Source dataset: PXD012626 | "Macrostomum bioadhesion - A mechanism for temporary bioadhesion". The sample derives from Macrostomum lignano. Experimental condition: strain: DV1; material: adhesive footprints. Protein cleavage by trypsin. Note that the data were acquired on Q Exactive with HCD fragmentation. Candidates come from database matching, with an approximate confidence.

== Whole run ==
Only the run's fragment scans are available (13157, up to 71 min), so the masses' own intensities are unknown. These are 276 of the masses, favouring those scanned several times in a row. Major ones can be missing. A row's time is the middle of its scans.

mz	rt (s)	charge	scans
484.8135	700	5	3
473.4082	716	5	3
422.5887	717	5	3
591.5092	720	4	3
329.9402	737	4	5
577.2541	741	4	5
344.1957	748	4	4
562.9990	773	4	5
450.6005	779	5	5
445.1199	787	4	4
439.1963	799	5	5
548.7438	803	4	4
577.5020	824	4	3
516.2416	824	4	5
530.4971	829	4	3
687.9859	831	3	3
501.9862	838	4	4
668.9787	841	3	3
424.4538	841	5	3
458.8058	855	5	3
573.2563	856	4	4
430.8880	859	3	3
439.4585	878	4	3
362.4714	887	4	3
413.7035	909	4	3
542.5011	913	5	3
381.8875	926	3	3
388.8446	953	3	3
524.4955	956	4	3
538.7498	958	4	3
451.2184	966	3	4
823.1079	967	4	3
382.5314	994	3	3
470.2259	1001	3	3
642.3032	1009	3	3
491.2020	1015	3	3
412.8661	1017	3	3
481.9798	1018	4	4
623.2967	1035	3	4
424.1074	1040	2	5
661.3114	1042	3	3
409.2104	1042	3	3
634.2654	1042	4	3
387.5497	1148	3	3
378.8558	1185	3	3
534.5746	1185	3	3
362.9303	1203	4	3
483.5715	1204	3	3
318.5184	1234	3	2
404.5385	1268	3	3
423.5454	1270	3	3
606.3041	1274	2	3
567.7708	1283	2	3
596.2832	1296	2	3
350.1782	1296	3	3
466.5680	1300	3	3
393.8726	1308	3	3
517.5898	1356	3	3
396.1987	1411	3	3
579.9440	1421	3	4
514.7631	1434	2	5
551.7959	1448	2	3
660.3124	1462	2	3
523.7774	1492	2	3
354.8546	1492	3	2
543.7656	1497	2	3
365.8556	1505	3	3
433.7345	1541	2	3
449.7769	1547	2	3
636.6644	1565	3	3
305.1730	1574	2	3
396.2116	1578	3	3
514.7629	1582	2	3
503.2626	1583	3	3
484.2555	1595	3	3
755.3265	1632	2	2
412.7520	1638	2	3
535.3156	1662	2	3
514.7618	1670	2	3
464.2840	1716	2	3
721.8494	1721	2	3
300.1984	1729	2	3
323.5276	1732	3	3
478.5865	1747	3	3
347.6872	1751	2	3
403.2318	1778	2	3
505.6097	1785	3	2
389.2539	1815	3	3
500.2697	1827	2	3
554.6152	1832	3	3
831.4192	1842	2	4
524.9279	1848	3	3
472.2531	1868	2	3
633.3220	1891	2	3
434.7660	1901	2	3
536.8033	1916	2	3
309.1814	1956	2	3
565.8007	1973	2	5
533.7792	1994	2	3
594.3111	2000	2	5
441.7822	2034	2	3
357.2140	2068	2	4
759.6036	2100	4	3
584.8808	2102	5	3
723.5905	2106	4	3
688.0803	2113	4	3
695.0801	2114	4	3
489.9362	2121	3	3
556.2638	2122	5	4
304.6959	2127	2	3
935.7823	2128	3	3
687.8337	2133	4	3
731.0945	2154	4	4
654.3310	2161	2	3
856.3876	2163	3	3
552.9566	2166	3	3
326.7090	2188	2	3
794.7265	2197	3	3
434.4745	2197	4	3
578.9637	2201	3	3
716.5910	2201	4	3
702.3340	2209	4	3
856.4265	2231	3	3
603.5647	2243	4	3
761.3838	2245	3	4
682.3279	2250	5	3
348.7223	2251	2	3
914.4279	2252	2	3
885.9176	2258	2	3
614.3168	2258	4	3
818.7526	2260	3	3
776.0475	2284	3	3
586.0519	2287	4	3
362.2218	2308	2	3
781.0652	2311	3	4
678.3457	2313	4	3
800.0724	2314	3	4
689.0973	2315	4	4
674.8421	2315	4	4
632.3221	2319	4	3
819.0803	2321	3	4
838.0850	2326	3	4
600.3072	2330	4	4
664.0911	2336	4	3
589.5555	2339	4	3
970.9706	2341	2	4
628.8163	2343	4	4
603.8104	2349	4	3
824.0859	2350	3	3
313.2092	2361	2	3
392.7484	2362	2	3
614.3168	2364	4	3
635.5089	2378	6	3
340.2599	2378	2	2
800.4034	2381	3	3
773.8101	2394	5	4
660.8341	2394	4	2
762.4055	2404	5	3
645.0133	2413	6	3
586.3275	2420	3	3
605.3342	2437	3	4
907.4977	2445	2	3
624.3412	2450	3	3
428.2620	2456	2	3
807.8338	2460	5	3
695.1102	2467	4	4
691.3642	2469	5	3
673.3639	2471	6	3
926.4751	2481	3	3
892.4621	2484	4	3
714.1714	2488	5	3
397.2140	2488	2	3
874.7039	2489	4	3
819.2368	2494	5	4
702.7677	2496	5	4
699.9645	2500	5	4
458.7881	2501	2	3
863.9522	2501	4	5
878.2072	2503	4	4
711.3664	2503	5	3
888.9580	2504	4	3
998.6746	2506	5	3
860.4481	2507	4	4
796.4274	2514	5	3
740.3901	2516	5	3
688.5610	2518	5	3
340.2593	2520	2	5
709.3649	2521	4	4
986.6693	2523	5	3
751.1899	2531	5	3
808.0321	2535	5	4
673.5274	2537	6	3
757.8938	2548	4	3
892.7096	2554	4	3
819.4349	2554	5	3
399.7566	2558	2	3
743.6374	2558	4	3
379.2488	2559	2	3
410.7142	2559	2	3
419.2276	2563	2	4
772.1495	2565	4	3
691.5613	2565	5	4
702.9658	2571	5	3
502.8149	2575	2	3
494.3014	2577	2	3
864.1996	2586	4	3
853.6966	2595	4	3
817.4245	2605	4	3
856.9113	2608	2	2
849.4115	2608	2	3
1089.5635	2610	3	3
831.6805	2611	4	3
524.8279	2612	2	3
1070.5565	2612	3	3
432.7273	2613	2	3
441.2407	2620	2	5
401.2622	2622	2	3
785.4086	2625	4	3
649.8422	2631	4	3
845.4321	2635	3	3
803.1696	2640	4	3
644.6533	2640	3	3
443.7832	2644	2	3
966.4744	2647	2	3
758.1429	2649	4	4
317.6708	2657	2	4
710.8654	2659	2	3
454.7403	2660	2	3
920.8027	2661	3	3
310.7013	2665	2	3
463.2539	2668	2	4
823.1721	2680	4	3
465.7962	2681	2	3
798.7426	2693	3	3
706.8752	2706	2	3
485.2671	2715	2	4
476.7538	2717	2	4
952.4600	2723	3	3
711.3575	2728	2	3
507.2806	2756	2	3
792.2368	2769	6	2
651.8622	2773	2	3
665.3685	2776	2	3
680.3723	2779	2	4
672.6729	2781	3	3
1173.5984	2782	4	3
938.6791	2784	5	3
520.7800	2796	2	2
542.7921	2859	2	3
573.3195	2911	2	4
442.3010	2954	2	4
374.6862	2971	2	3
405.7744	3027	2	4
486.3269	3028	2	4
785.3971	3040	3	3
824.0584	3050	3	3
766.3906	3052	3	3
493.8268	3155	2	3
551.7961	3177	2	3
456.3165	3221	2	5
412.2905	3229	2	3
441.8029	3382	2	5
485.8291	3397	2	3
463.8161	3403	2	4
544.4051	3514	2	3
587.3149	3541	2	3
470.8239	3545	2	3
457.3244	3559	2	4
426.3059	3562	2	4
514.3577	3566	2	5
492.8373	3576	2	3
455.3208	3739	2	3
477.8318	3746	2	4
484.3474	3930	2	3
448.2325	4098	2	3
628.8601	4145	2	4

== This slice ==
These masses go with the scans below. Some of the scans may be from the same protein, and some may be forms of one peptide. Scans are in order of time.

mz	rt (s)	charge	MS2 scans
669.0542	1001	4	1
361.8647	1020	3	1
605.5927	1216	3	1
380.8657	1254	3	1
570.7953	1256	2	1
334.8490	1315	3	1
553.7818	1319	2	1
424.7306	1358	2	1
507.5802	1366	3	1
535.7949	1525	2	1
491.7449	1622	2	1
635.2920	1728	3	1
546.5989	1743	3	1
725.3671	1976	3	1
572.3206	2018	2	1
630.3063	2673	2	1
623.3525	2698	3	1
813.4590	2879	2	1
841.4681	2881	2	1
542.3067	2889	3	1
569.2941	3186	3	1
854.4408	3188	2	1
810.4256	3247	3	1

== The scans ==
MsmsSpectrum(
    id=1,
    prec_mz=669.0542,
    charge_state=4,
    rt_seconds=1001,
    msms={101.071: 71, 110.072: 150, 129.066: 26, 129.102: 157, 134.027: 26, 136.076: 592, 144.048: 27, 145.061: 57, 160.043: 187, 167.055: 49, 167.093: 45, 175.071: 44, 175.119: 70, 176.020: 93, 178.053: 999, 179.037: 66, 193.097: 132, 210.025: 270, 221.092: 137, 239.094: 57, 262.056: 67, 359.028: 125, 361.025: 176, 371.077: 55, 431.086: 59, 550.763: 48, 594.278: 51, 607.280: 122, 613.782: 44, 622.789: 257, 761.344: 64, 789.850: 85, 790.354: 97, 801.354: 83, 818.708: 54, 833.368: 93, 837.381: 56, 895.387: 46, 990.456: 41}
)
ID: YGSGGGSKGGSISGGGYGSGGGKH[Carbamidomethyl]SSGGGSR
Reliability: tentative
Peak annotations: 136.076: Imm-Y; 622.789: y14++; 110.072: Imm-H; 221.092: b2; 193.097: a2; 607.280: y7; 790.354: b10-H2O; 833.368: y19++; 789.850: y18++; 801.354: y8; 175.119: y1; 761.344: y17++; 145.061: internal GS; 837.381: y30+++; 594.278: y13++; 550.763: y12++; 895.387: b11; 613.782: y14-H2O++; 175.071: internal SS; 990.456: y23++

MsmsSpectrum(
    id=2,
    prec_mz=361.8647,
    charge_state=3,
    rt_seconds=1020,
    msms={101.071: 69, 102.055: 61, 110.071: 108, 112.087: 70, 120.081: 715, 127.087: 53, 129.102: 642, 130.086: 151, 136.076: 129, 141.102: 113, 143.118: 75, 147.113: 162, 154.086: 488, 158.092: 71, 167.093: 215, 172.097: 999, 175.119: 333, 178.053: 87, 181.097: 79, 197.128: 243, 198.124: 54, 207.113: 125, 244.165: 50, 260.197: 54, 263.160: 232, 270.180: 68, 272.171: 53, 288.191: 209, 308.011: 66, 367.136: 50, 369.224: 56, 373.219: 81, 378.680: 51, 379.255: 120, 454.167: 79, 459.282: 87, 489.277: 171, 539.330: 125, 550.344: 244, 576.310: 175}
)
ID: [Carbamidomethyl]-HGDSLKEIK
Reliability: speculative
Not ruled out: H[Carbamidomethyl]GDSLKEIK (speculative)
Peak annotations (best match): 129.102: y1-H2O; 167.093: a1; 147.113: y1; 130.086: y1-NH3; 110.071: Imm-H; 454.167: b4; 102.055: Imm-E; 260.197: y2; 367.136: b3

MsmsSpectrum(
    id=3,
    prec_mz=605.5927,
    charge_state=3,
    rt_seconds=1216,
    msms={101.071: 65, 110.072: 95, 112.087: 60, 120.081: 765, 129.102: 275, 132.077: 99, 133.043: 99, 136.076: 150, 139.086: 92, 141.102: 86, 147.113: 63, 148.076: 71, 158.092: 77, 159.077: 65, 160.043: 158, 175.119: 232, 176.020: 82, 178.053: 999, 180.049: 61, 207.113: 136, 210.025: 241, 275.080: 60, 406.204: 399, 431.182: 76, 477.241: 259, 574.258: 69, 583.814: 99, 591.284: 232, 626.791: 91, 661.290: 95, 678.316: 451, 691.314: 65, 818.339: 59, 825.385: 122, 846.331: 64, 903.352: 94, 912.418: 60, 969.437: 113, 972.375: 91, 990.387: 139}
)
ID: NC[Carbamidomethyl]RPC[Carbamidomethyl]SAGSFSNAGSSR
Reliability: firm
Peak annotations: 120.081: Imm-F; 678.316: y7; 406.204: y4; 477.241: y5; 175.119: y1; 591.284: y6; 990.387: b9; 825.385: y8; 969.437: y10; 133.043: Imm-C(cam); 661.290: y7-NH3; 903.352: b8; 972.375: b9-H2O; 158.092: y1-NH3; 431.182: b3; 574.258: y6-NH3; 159.077: internal SA; 846.331: b7; 112.087: Imm-R-NH3; 275.080: b2; 912.418: y9; 818.339: a7

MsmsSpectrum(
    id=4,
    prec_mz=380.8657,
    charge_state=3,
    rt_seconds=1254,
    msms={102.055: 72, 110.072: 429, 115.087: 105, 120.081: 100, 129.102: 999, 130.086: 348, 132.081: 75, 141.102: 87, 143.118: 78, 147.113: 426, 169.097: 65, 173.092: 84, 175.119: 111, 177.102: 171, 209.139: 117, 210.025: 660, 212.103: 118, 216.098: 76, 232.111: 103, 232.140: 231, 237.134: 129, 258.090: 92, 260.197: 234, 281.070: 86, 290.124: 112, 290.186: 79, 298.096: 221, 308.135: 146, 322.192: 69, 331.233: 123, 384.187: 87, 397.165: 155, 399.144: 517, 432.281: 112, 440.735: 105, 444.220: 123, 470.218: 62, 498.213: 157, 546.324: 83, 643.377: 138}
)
ID: TC[Carbamidomethyl]HVPNTALK
Reliability: firm
Peak annotations: 129.102: y1-H2O; 399.144: b3; 110.072: Imm-H; 147.113: y1; 130.086: y1-NH3; 260.197: y2; 498.213: b4; 397.165: b7-NH3++; 643.377: y6; 331.233: y3; 432.281: y4; 384.187: internal PNTA; 546.324: y5; 322.192: y6++; 470.218: a4

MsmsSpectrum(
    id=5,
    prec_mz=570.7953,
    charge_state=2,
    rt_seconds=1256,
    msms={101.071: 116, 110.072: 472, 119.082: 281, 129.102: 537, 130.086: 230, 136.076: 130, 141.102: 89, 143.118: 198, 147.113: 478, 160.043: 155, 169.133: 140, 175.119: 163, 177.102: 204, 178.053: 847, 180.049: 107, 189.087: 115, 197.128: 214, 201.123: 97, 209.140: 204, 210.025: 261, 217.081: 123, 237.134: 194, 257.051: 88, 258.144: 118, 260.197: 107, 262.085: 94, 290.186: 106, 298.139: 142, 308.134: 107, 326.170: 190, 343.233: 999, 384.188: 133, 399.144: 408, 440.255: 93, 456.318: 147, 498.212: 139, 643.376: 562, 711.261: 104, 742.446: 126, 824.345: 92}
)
Same neutral mass as scan 4, at another charge and at about the same time. The peaks in common include scan 4's b3, b4, y1, y2 and y6.
ID: TC[Carbamidomethyl]HVPNTALK
Reliability: firm
Peak annotations: 643.376: y6; 129.102: y1-H2O; 147.113: y1; 110.072: Imm-H; 399.144: b3; 130.086: y1-NH3; 298.139: b5++; 498.212: b4; 384.188: internal PNTA; 742.446: y7; 260.197: y2; 262.085: b2; 440.255: y8++

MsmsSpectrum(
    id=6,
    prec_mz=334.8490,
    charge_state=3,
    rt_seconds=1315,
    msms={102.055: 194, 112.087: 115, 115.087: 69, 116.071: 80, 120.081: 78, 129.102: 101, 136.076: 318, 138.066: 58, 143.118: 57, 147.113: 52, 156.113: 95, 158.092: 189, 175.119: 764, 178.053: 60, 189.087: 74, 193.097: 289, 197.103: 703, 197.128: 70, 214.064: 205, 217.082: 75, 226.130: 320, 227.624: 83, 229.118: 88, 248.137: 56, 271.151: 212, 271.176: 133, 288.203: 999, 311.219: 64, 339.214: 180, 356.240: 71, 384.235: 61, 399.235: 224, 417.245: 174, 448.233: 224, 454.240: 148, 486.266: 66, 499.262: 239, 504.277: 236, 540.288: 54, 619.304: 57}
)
ID: [Carbamidomethyl]-GRLDSELR
Reliability: fair
Peak annotations: 288.203: y2; 175.119: y1; 499.262: b4; 504.277: y4; 399.235: y3-H2O; 271.151: b2; 102.055: Imm-E; 158.092: y1-NH3; 417.245: y3; 271.176: y2-NH3; 112.087: Imm-R-NH3; 229.118: internal LD; 217.082: internal SE; 189.087: internal SE-CO; 356.240: a3; 486.266: y4-H2O; 384.235: b3; 619.304: y5

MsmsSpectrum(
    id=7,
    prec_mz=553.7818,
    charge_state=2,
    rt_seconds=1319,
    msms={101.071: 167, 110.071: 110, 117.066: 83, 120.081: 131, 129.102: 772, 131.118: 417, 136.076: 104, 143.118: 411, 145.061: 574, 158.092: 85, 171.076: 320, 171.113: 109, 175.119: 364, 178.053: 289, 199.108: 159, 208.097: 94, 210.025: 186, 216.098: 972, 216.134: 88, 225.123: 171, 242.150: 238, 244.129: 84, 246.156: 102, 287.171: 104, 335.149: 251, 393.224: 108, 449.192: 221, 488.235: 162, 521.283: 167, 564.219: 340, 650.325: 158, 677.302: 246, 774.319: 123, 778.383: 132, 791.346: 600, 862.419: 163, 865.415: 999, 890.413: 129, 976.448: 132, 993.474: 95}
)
ID: IQSQEQFAR
Reliability: firm
Peak annotations: 865.415: y7; 175.119: y1; 242.150: b2; 225.123: b2-NH3; 521.283: y4; 101.071: Imm-Q; 488.235: y8-H2O++; 650.325: y5; 778.383: y6; 976.448: y8-NH3; 120.081: Imm-F; 393.224: y3; 246.156: y2; 993.474: y8; 158.092: y1-NH3

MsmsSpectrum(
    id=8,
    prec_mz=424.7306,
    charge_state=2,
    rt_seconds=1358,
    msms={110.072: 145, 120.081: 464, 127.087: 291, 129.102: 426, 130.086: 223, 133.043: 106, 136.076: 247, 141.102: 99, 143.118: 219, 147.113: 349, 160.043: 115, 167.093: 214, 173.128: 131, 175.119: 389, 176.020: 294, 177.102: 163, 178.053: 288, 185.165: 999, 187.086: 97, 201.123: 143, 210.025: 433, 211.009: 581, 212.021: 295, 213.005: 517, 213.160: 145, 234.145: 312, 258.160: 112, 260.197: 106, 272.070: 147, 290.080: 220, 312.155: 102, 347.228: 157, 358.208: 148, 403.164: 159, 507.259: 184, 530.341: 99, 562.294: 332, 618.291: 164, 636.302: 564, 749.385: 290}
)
ID: VIEC[Carbamidomethyl]LSK
Reliability: good
Peak annotations: 185.165: a2; 636.302: y5; 129.102: y1-H2O; 147.113: y1; 234.145: y2; 749.385: y6; 130.086: y1-NH3; 507.259: y4; 618.291: y5-H2O; 403.164: internal IEC[Carbamidomethyl]; 347.228: y3; 213.160: b2; 133.043: Imm-C(cam)

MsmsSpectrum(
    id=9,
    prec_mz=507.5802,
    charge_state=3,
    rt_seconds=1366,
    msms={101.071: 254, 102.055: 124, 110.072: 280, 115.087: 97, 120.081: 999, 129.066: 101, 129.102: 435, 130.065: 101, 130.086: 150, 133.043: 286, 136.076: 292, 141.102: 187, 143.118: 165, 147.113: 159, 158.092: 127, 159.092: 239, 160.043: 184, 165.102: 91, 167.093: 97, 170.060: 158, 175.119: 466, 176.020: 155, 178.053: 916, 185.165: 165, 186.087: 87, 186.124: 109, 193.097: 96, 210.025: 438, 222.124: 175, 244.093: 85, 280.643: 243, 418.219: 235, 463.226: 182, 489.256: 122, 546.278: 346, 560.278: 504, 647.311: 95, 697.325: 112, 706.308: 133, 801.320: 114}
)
ID: [Carbamidomethyl]-KC[Carbamidomethyl]PVGQFSPGSGSR
Reliability: speculative
Not ruled out: K[Carbamidomethyl]C[Carbamidomethyl]PVGQFSPGSGSR (speculative)
Peak annotations (best match): 120.081: Imm-F; 560.278: y6; 175.119: y1; 133.043: Imm-C(cam); 101.071: Imm-Q; 280.643: y6++; 463.226: y5; 158.092: y1-NH3; 186.124: b1; 647.311: y7

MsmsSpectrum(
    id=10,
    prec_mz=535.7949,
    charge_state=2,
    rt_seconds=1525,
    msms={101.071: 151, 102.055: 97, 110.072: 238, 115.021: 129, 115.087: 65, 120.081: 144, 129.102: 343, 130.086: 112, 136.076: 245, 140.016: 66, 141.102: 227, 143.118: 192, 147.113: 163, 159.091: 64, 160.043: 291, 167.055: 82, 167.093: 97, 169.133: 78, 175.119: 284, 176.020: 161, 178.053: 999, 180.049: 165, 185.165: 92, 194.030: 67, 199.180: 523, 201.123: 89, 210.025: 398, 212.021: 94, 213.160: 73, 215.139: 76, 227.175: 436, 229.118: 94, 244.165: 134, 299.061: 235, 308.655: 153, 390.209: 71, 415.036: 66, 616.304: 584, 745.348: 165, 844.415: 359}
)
ID: ILVEPETNR
Reliability: firm
Peak annotations: 616.304: y5; 199.180: a2; 227.175: b2; 844.415: y7; 175.119: y1; 745.348: y6; 308.655: y5++; 102.055: Imm-E; 390.209: y3

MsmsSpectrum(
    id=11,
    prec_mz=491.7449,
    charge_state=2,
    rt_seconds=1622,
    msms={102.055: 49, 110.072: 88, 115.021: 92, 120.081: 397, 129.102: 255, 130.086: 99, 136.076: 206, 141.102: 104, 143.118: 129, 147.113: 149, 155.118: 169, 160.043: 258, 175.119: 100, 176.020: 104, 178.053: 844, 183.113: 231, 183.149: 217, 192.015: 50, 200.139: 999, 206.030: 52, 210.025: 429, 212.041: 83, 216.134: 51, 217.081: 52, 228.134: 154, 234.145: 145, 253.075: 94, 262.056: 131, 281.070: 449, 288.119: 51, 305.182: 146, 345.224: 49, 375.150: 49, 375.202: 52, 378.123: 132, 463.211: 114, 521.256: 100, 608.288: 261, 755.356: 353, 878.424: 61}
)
ID: NLFSSEASK
Reliability: firm
Peak annotations: 200.139: a2; 120.081: Imm-F; 755.356: y7; 608.288: y6; 129.102: y1-H2O; 228.134: b2; 147.113: y1; 305.182: y3; 234.145: y2; 521.256: y5; 130.086: y1-NH3; 375.202: b3; 288.119: internal SEA; 216.134: y2-H2O; 375.150: internal SSEA; 102.055: Imm-E

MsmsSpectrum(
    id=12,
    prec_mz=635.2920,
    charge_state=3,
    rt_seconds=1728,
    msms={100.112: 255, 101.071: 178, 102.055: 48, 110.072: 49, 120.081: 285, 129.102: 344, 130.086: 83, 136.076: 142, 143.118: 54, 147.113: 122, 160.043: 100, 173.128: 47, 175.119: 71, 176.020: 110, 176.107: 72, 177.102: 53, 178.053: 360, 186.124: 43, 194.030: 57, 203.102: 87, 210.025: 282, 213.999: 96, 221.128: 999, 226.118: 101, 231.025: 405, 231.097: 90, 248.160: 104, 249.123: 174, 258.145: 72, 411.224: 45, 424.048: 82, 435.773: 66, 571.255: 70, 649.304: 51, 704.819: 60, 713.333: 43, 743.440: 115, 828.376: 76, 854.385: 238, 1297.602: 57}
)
ID: TFTEQGGSNKPWC[Carbamidomethyl]YTK
Reliability: firm
Peak annotations: 221.128: a2; 129.102: y1-H2O; 120.081: Imm-F; 854.385: y6; 101.071: Imm-Q; 249.123: b2; 136.076: Imm-Y; 147.113: y1; 248.160: y2; 231.097: internal TE; 203.102: internal TE-CO; 130.086: y1-NH3; 828.376: y14++; 571.255: y4; 704.819: y12-NH3++; 1297.602: y11; 649.304: y11++; 102.055: Imm-E; 411.224: y3; 713.333: y12++

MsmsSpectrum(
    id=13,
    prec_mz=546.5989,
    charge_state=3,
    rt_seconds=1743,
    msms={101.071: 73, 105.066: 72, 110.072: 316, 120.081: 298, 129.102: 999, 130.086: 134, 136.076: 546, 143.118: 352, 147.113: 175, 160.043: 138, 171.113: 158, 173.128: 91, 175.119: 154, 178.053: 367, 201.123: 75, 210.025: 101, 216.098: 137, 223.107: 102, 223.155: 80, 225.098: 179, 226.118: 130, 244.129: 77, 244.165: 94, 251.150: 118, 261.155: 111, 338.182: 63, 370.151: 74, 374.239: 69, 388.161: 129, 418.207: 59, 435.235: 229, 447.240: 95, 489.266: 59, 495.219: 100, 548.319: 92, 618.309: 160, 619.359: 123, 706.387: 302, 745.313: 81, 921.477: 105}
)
ID: YSHLEDFKEDLNK
Reliability: firm
Peak annotations: 129.102: y1-H2O; 136.076: Imm-Y; 110.072: Imm-H; 120.081: Imm-F; 147.113: y1; 618.309: y5; 130.086: y1-NH3; 388.161: b3; 261.155: y2; 223.107: a2; 495.219: internal HLED; 447.240: y7++; 745.313: b6; 244.129: y2-NH3; 370.151: b3-H2O; 374.239: y3; 338.182: internal SHL; 489.266: y4

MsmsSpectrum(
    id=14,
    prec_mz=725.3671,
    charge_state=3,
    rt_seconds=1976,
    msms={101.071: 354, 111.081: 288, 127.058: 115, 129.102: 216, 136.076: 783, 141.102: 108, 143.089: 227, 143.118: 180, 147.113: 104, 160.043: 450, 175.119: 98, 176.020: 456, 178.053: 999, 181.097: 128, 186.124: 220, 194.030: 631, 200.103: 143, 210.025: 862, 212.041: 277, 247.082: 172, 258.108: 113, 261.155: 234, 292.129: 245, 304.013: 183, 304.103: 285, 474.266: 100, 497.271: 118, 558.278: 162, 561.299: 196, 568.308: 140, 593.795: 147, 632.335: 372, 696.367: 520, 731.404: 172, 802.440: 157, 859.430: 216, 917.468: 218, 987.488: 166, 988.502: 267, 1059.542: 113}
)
ID: [Carbamidomethyl]-KPDVAQYQQAADAVASNVNK
Reliability: fair
Not ruled out: K[Carbamidomethyl]PDVAQYQQAADAVASNVNK (speculative)
Peak annotations (best match): 136.076: Imm-Y; 696.367: b6; 632.335: y6; 101.071: Imm-Q; 988.502: y10; 292.129: internal QY; 261.155: y2; 186.124: b1; 917.468: y9; 859.430: b7; 129.102: y1-H2O; 561.299: y5; 731.404: y7; 987.488: b8; 558.278: b9++; 802.440: y8; 593.795: b10++; 200.103: internal AQ; 568.308: b5; 497.271: b4; 1059.542: y11; 258.108: internal AAD; 147.113: y1; 474.266: y4

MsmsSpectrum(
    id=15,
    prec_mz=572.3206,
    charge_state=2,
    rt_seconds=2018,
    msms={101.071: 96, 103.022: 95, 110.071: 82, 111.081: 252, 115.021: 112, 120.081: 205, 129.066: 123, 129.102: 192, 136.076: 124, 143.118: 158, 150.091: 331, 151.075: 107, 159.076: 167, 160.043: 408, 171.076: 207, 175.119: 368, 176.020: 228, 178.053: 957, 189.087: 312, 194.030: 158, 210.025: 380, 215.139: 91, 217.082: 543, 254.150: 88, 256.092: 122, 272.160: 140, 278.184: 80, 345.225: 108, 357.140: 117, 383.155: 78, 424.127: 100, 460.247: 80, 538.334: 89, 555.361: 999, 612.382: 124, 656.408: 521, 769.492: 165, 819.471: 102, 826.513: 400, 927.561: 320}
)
ID: TDTGLTPGLLR
Reliability: firm
Peak annotations: 555.361: y5; 217.082: b2; 656.408: y6; 826.513: y8; 175.119: y1; 927.561: y9; 189.087: a2; 159.076: internal TG; 769.492: y7; 272.160: internal TGL; 357.140: b4-H2O; 215.139: internal LT; 538.334: y5-NH3; 254.150: internal TGL-H2O; 278.184: y5++

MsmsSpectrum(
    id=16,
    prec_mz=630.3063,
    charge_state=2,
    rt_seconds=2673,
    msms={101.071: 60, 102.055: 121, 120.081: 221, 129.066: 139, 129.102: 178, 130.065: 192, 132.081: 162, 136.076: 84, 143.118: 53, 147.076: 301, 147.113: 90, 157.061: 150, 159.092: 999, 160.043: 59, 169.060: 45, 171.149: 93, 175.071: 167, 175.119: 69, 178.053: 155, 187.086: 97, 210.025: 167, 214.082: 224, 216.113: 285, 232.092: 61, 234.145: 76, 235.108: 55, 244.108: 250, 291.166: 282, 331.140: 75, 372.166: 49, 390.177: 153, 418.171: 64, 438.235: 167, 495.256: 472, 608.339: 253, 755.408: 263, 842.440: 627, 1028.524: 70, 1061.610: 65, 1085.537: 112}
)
ID: SSGWSFLGFGSK
Reliability: firm
Peak annotations: 159.092: Imm-W; 842.440: y8; 495.256: y5; 147.076: a2; 216.113: internal GW-CO; 291.166: y3; 755.408: y7; 608.339: y6; 244.108: internal GW; 214.082: b3-H2O; 120.081: Imm-F; 129.102: y1-H2O; 438.235: y4; 175.071: b2; 390.177: a4; 157.061: b2-H2O; 1085.537: y10; 147.113: y1; 234.145: y2; 331.140: internal SGW; 1028.524: y9; 418.171: b4; 232.092: b3; 235.108: internal SF

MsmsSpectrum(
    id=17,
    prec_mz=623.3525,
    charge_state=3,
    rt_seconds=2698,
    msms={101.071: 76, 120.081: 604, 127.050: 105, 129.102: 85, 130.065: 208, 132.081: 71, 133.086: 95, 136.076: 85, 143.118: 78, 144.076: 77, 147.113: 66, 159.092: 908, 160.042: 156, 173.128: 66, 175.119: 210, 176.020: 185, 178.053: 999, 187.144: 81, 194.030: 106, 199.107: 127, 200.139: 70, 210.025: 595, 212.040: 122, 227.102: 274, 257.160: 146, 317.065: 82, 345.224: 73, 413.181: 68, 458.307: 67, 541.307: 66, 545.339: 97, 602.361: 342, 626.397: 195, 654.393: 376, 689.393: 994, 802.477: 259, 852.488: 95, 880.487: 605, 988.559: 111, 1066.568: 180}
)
ID: SRIPSLPEWLSGSIVAR
Reliability: firm
Peak annotations: 689.393: y7; 159.092: Imm-W; 880.487: b8; 654.393: b6; 602.361: y6; 227.102: internal PE; 802.477: y8; 175.119: y1; 626.397: a6; 1066.568: b9; 199.107: internal PE-CO; 988.559: y9; 545.339: y5; 852.488: a8; 345.224: y3; 413.181: internal PEW; 458.307: y4; 541.307: b5

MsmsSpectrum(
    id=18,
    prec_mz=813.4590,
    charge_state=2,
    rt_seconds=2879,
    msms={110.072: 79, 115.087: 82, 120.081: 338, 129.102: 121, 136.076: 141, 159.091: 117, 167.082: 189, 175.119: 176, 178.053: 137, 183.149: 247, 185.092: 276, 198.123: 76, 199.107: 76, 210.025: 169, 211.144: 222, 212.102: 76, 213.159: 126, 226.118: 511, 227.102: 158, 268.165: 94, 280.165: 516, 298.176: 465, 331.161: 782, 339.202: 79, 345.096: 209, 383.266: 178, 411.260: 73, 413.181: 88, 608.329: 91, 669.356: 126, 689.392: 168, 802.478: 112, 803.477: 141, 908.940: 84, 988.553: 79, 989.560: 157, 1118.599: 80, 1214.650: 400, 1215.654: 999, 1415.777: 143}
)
ID: IPSLPEWLSGSIVAR with an M+1 precursor
Reliability: firm
Peak annotations: 1215.654: y11 13C; 280.165: b3-H2O; 298.176: b3; 1214.650: y11; 183.149: a2; 211.144: b2; 383.266: a4; 175.119: y1; 689.392: y7; 989.560: y9 13C; 803.477: y8 13C; 159.091: Imm-W; 802.478: y8; 413.181: internal PEW; 988.553: y9; 411.260: b4

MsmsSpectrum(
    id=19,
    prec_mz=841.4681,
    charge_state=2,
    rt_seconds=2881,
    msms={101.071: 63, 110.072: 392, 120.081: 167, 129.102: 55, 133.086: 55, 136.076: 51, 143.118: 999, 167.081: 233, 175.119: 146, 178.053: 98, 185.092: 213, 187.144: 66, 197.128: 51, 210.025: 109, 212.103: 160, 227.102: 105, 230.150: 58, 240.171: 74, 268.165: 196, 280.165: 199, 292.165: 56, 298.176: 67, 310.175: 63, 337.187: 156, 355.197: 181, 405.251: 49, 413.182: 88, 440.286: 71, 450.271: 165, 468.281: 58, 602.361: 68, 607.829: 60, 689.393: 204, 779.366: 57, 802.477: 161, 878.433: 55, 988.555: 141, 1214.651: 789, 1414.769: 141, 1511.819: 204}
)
Against scan 17, this peptide measures about 186.11 Da lighter. Recurring here: scan 17's y1, y6, y7, y8 and y9. Shifted by that mass: scan 17's b5 to 355.197 (b3 here), b6 to 468.281 (b4 here).
ID: [Carbamidomethyl]-IPSLPEWLSGSIVAR
Reliability: good
Peak annotations: 143.118: a1; 1214.651: y11; 167.081: internal PS-H2O; 185.092: internal PS; 1511.819: y14; 689.393: y7; 280.165: internal PSL-H2O; 268.165: b2; 355.197: b3; 450.271: b4-H2O; 802.477: y8; 337.187: b3-H2O; 175.119: y1; 1414.769: y13; 988.555: y9; 227.102: internal PE; 413.182: internal PEW; 240.171: a2; 440.286: a4; 602.361: y6; 298.176: internal PSL; 607.829: y11++; 468.281: b4

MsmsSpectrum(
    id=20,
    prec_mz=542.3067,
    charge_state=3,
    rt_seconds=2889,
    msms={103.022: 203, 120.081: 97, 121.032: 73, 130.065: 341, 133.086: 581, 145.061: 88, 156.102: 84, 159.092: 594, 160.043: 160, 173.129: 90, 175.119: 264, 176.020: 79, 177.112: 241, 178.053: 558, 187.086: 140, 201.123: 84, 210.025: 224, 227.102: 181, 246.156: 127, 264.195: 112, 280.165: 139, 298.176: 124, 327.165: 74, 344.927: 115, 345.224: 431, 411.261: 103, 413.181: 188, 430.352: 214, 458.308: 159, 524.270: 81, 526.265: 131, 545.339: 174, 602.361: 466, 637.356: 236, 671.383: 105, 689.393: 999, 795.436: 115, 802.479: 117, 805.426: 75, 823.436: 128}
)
Against scan 19, this peptide measures about 57.02 Da lighter. Recurring here: scan 19's y1, y6, y7 and y8. Moved by the same mass: scan 19's b3 to 298.176, b4 to 411.261.
ID: IPSLPEWLSGSIVAR
Reliability: firm
Peak annotations: 689.393: y7; 159.092: Imm-W; 602.361: y6; 345.224: y3; 175.119: y1; 637.356: b6; 413.181: internal PEW; 227.102: internal PE; 545.339: y5; 458.308: y4; 280.165: b3-H2O; 526.265: internal LPEW; 823.436: b7; 246.156: y2; 298.176: b3; 802.479: y8; 795.436: a7; 671.383: y7-H2O; 411.261: b4; 173.129: internal SL-CO; 145.061: internal SG; 201.123: internal SL; 524.270: internal PSLPE; 805.426: b7-H2O

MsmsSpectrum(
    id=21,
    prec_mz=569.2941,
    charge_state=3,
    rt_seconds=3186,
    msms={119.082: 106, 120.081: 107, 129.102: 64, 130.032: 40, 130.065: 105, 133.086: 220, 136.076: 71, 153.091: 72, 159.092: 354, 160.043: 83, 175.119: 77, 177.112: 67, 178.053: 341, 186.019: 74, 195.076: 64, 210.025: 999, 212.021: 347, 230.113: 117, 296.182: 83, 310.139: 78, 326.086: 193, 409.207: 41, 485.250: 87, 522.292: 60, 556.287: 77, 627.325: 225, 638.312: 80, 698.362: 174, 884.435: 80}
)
ID: TQPPDVLAWAAAYFR
Reliability: firm
Peak annotations: 159.092: Imm-W; 627.325: y5; 698.362: y6; 230.113: b2; 120.081: Imm-F; 485.250: y3; 638.312: b6; 884.435: y7; 310.139: b3-NH3; 556.287: y4; 175.119: y1; 136.076: Imm-Y; 522.292: internal PPDVL; 409.207: internal PPDV

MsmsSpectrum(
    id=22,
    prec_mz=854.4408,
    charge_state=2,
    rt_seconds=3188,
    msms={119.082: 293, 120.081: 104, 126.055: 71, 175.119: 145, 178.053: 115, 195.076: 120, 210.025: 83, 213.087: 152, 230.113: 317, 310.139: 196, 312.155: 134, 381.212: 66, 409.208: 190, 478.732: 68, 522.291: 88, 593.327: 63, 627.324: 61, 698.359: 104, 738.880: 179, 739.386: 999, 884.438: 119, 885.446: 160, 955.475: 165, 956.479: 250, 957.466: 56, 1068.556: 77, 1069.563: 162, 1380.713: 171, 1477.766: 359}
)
ID: TQPPDVLAWAAAYFR with an M+2 precursor
Reliability: firm
Peak annotations: 739.386: y13++ 13C; 230.113: b2; 956.479: y8 13C; 310.139: b3-NH3; 409.208: internal PPDV; 738.880: y13++; 955.475: y8; 1069.563: y9 13C; 885.446: y7 13C; 213.087: b2-NH3; 175.119: y1; 312.155: internal PDV; 884.438: y7; 120.081: Imm-F; 698.359: y6; 522.291: internal PPDVL; 1068.556: y9; 593.327: internal PPDVLA; 627.324: y5

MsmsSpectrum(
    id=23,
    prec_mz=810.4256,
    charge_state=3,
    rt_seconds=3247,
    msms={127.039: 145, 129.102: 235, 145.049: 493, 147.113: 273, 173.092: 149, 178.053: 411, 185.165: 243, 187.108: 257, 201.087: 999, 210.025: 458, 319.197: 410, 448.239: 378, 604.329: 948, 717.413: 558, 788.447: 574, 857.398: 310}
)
ID: AEVSDVANAVLDGADVLALGVETAK with an M+2 precursor
Reliability: good
Peak annotations: 201.087: b2; 604.329: y6; 788.447: y8; 717.413: y7; 319.197: y3; 448.239: y4; 857.398: b9; 147.113: y1; 187.108: internal VS; 129.102: y1-H2O; 173.092: a2

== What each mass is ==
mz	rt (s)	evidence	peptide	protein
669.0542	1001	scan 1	YGSGGGSKGGSISGGGYGSGGGKH[Carbamidomethyl]SSGGGSR (only a guess)	KRT2 of Homo sapiens (or a close relative), a contaminant, if the peptide is right
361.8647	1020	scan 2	[Carbamidomethyl]-HGDSLKEIK (only a guess)	KRT2 of Homo sapiens (or a close relative), a contaminant, if the peptide is right
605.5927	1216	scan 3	NC[Carbamidomethyl]RPC[Carbamidomethyl]SAGSFSNAGSSR	MACPF domain-containing protein (A0A267E1U5)
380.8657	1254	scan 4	TC[Carbamidomethyl]HVPNTALK	MACPF domain-containing protein (A0A267E1U5)
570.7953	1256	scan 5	TC[Carbamidomethyl]HVPNTALK	MACPF domain-containing protein (A0A267E1U5)
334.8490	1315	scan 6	[Carbamidomethyl]-GRLDSELR (uncertain)	KRT5 of Homo sapiens (or a close relative), a contaminant, if the peptide is right
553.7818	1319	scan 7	IQSQEQFAR	MACPF domain-containing protein (A0A267E1U5)
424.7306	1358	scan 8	VIEC[Carbamidomethyl]LSK	MACPF domain-containing protein (A0A267E1U5)
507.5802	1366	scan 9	[Carbamidomethyl]-KC[Carbamidomethyl]PVGQFSPGSGSR (only a guess)	MACPF domain-containing protein (A0A267E1U5), if the peptide is right
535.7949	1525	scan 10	ILVEPETNR	MACPF domain-containing protein (A0A267E1U5)
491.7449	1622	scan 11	NLFSSEASK	MACPF domain-containing protein (A0A267E1U5)
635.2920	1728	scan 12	TFTEQGGSNKPWC[Carbamidomethyl]YTK	MACPF domain-containing protein (A0A267E1U5)
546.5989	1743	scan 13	YSHLEDFKEDLNK	MACPF domain-containing protein (A0A267E1U5)
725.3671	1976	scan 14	[Carbamidomethyl]-KPDVAQYQQAADAVASNVNK (site uncertain)	MACPF domain-containing protein (A0A267E1U5)
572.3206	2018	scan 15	TDTGLTPGLLR	RIIa domain-containing protein (A0A267DXF6)
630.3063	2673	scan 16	SSGWSFLGFGSK	MACPF domain-containing protein (A0A267E1U5)
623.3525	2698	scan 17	SRIPSLPEWLSGSIVAR	MACPF domain-containing protein (A0A267E1U5)
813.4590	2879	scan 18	IPSLPEWLSGSIVAR with an M+1 precursor	MACPF domain-containing protein (A0A267E1U5)
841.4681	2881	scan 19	[Carbamidomethyl]-IPSLPEWLSGSIVAR	MACPF domain-containing protein (A0A267E1U5)
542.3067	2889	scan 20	IPSLPEWLSGSIVAR	MACPF domain-containing protein (A0A267E1U5)
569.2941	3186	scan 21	TQPPDVLAWAAAYFR	RIIa domain-containing protein (A0A267DXF6)
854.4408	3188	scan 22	TQPPDVLAWAAAYFR with an M+2 precursor	RIIa domain-containing protein (A0A267DXF6)
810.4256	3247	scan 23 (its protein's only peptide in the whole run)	AEVSDVANAVLDGADVLALGVETAK with an M+2 precursor	Pyruvate kinase (A0A1I8GIZ3) (rests on one peptide)

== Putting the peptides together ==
- Scans 3, 4, 5, 7, 8, 10, 11, 12, 13, 14, 16, 17, 18, 19 and 20: 12 peptides of MACPF domain-containing protein (BOX15_Mlig022132g2, A0A267E1U5). These scans cover residues 27-46, 260-268, 432-440, 461-472, 589-597, 623-635, 779-795, 1019-1025, 1445-1461, 1559-1574 and 1631-1640 of its 1678 residues. Scan 9 may belong here too.
- Scans 15, 21 and 22: 2 peptides of RIIa domain-containing protein (BOX15_Mlig029479g1, A0A267DXF6). These scans cover residues 50-64 and 87-97 of its 236 residues.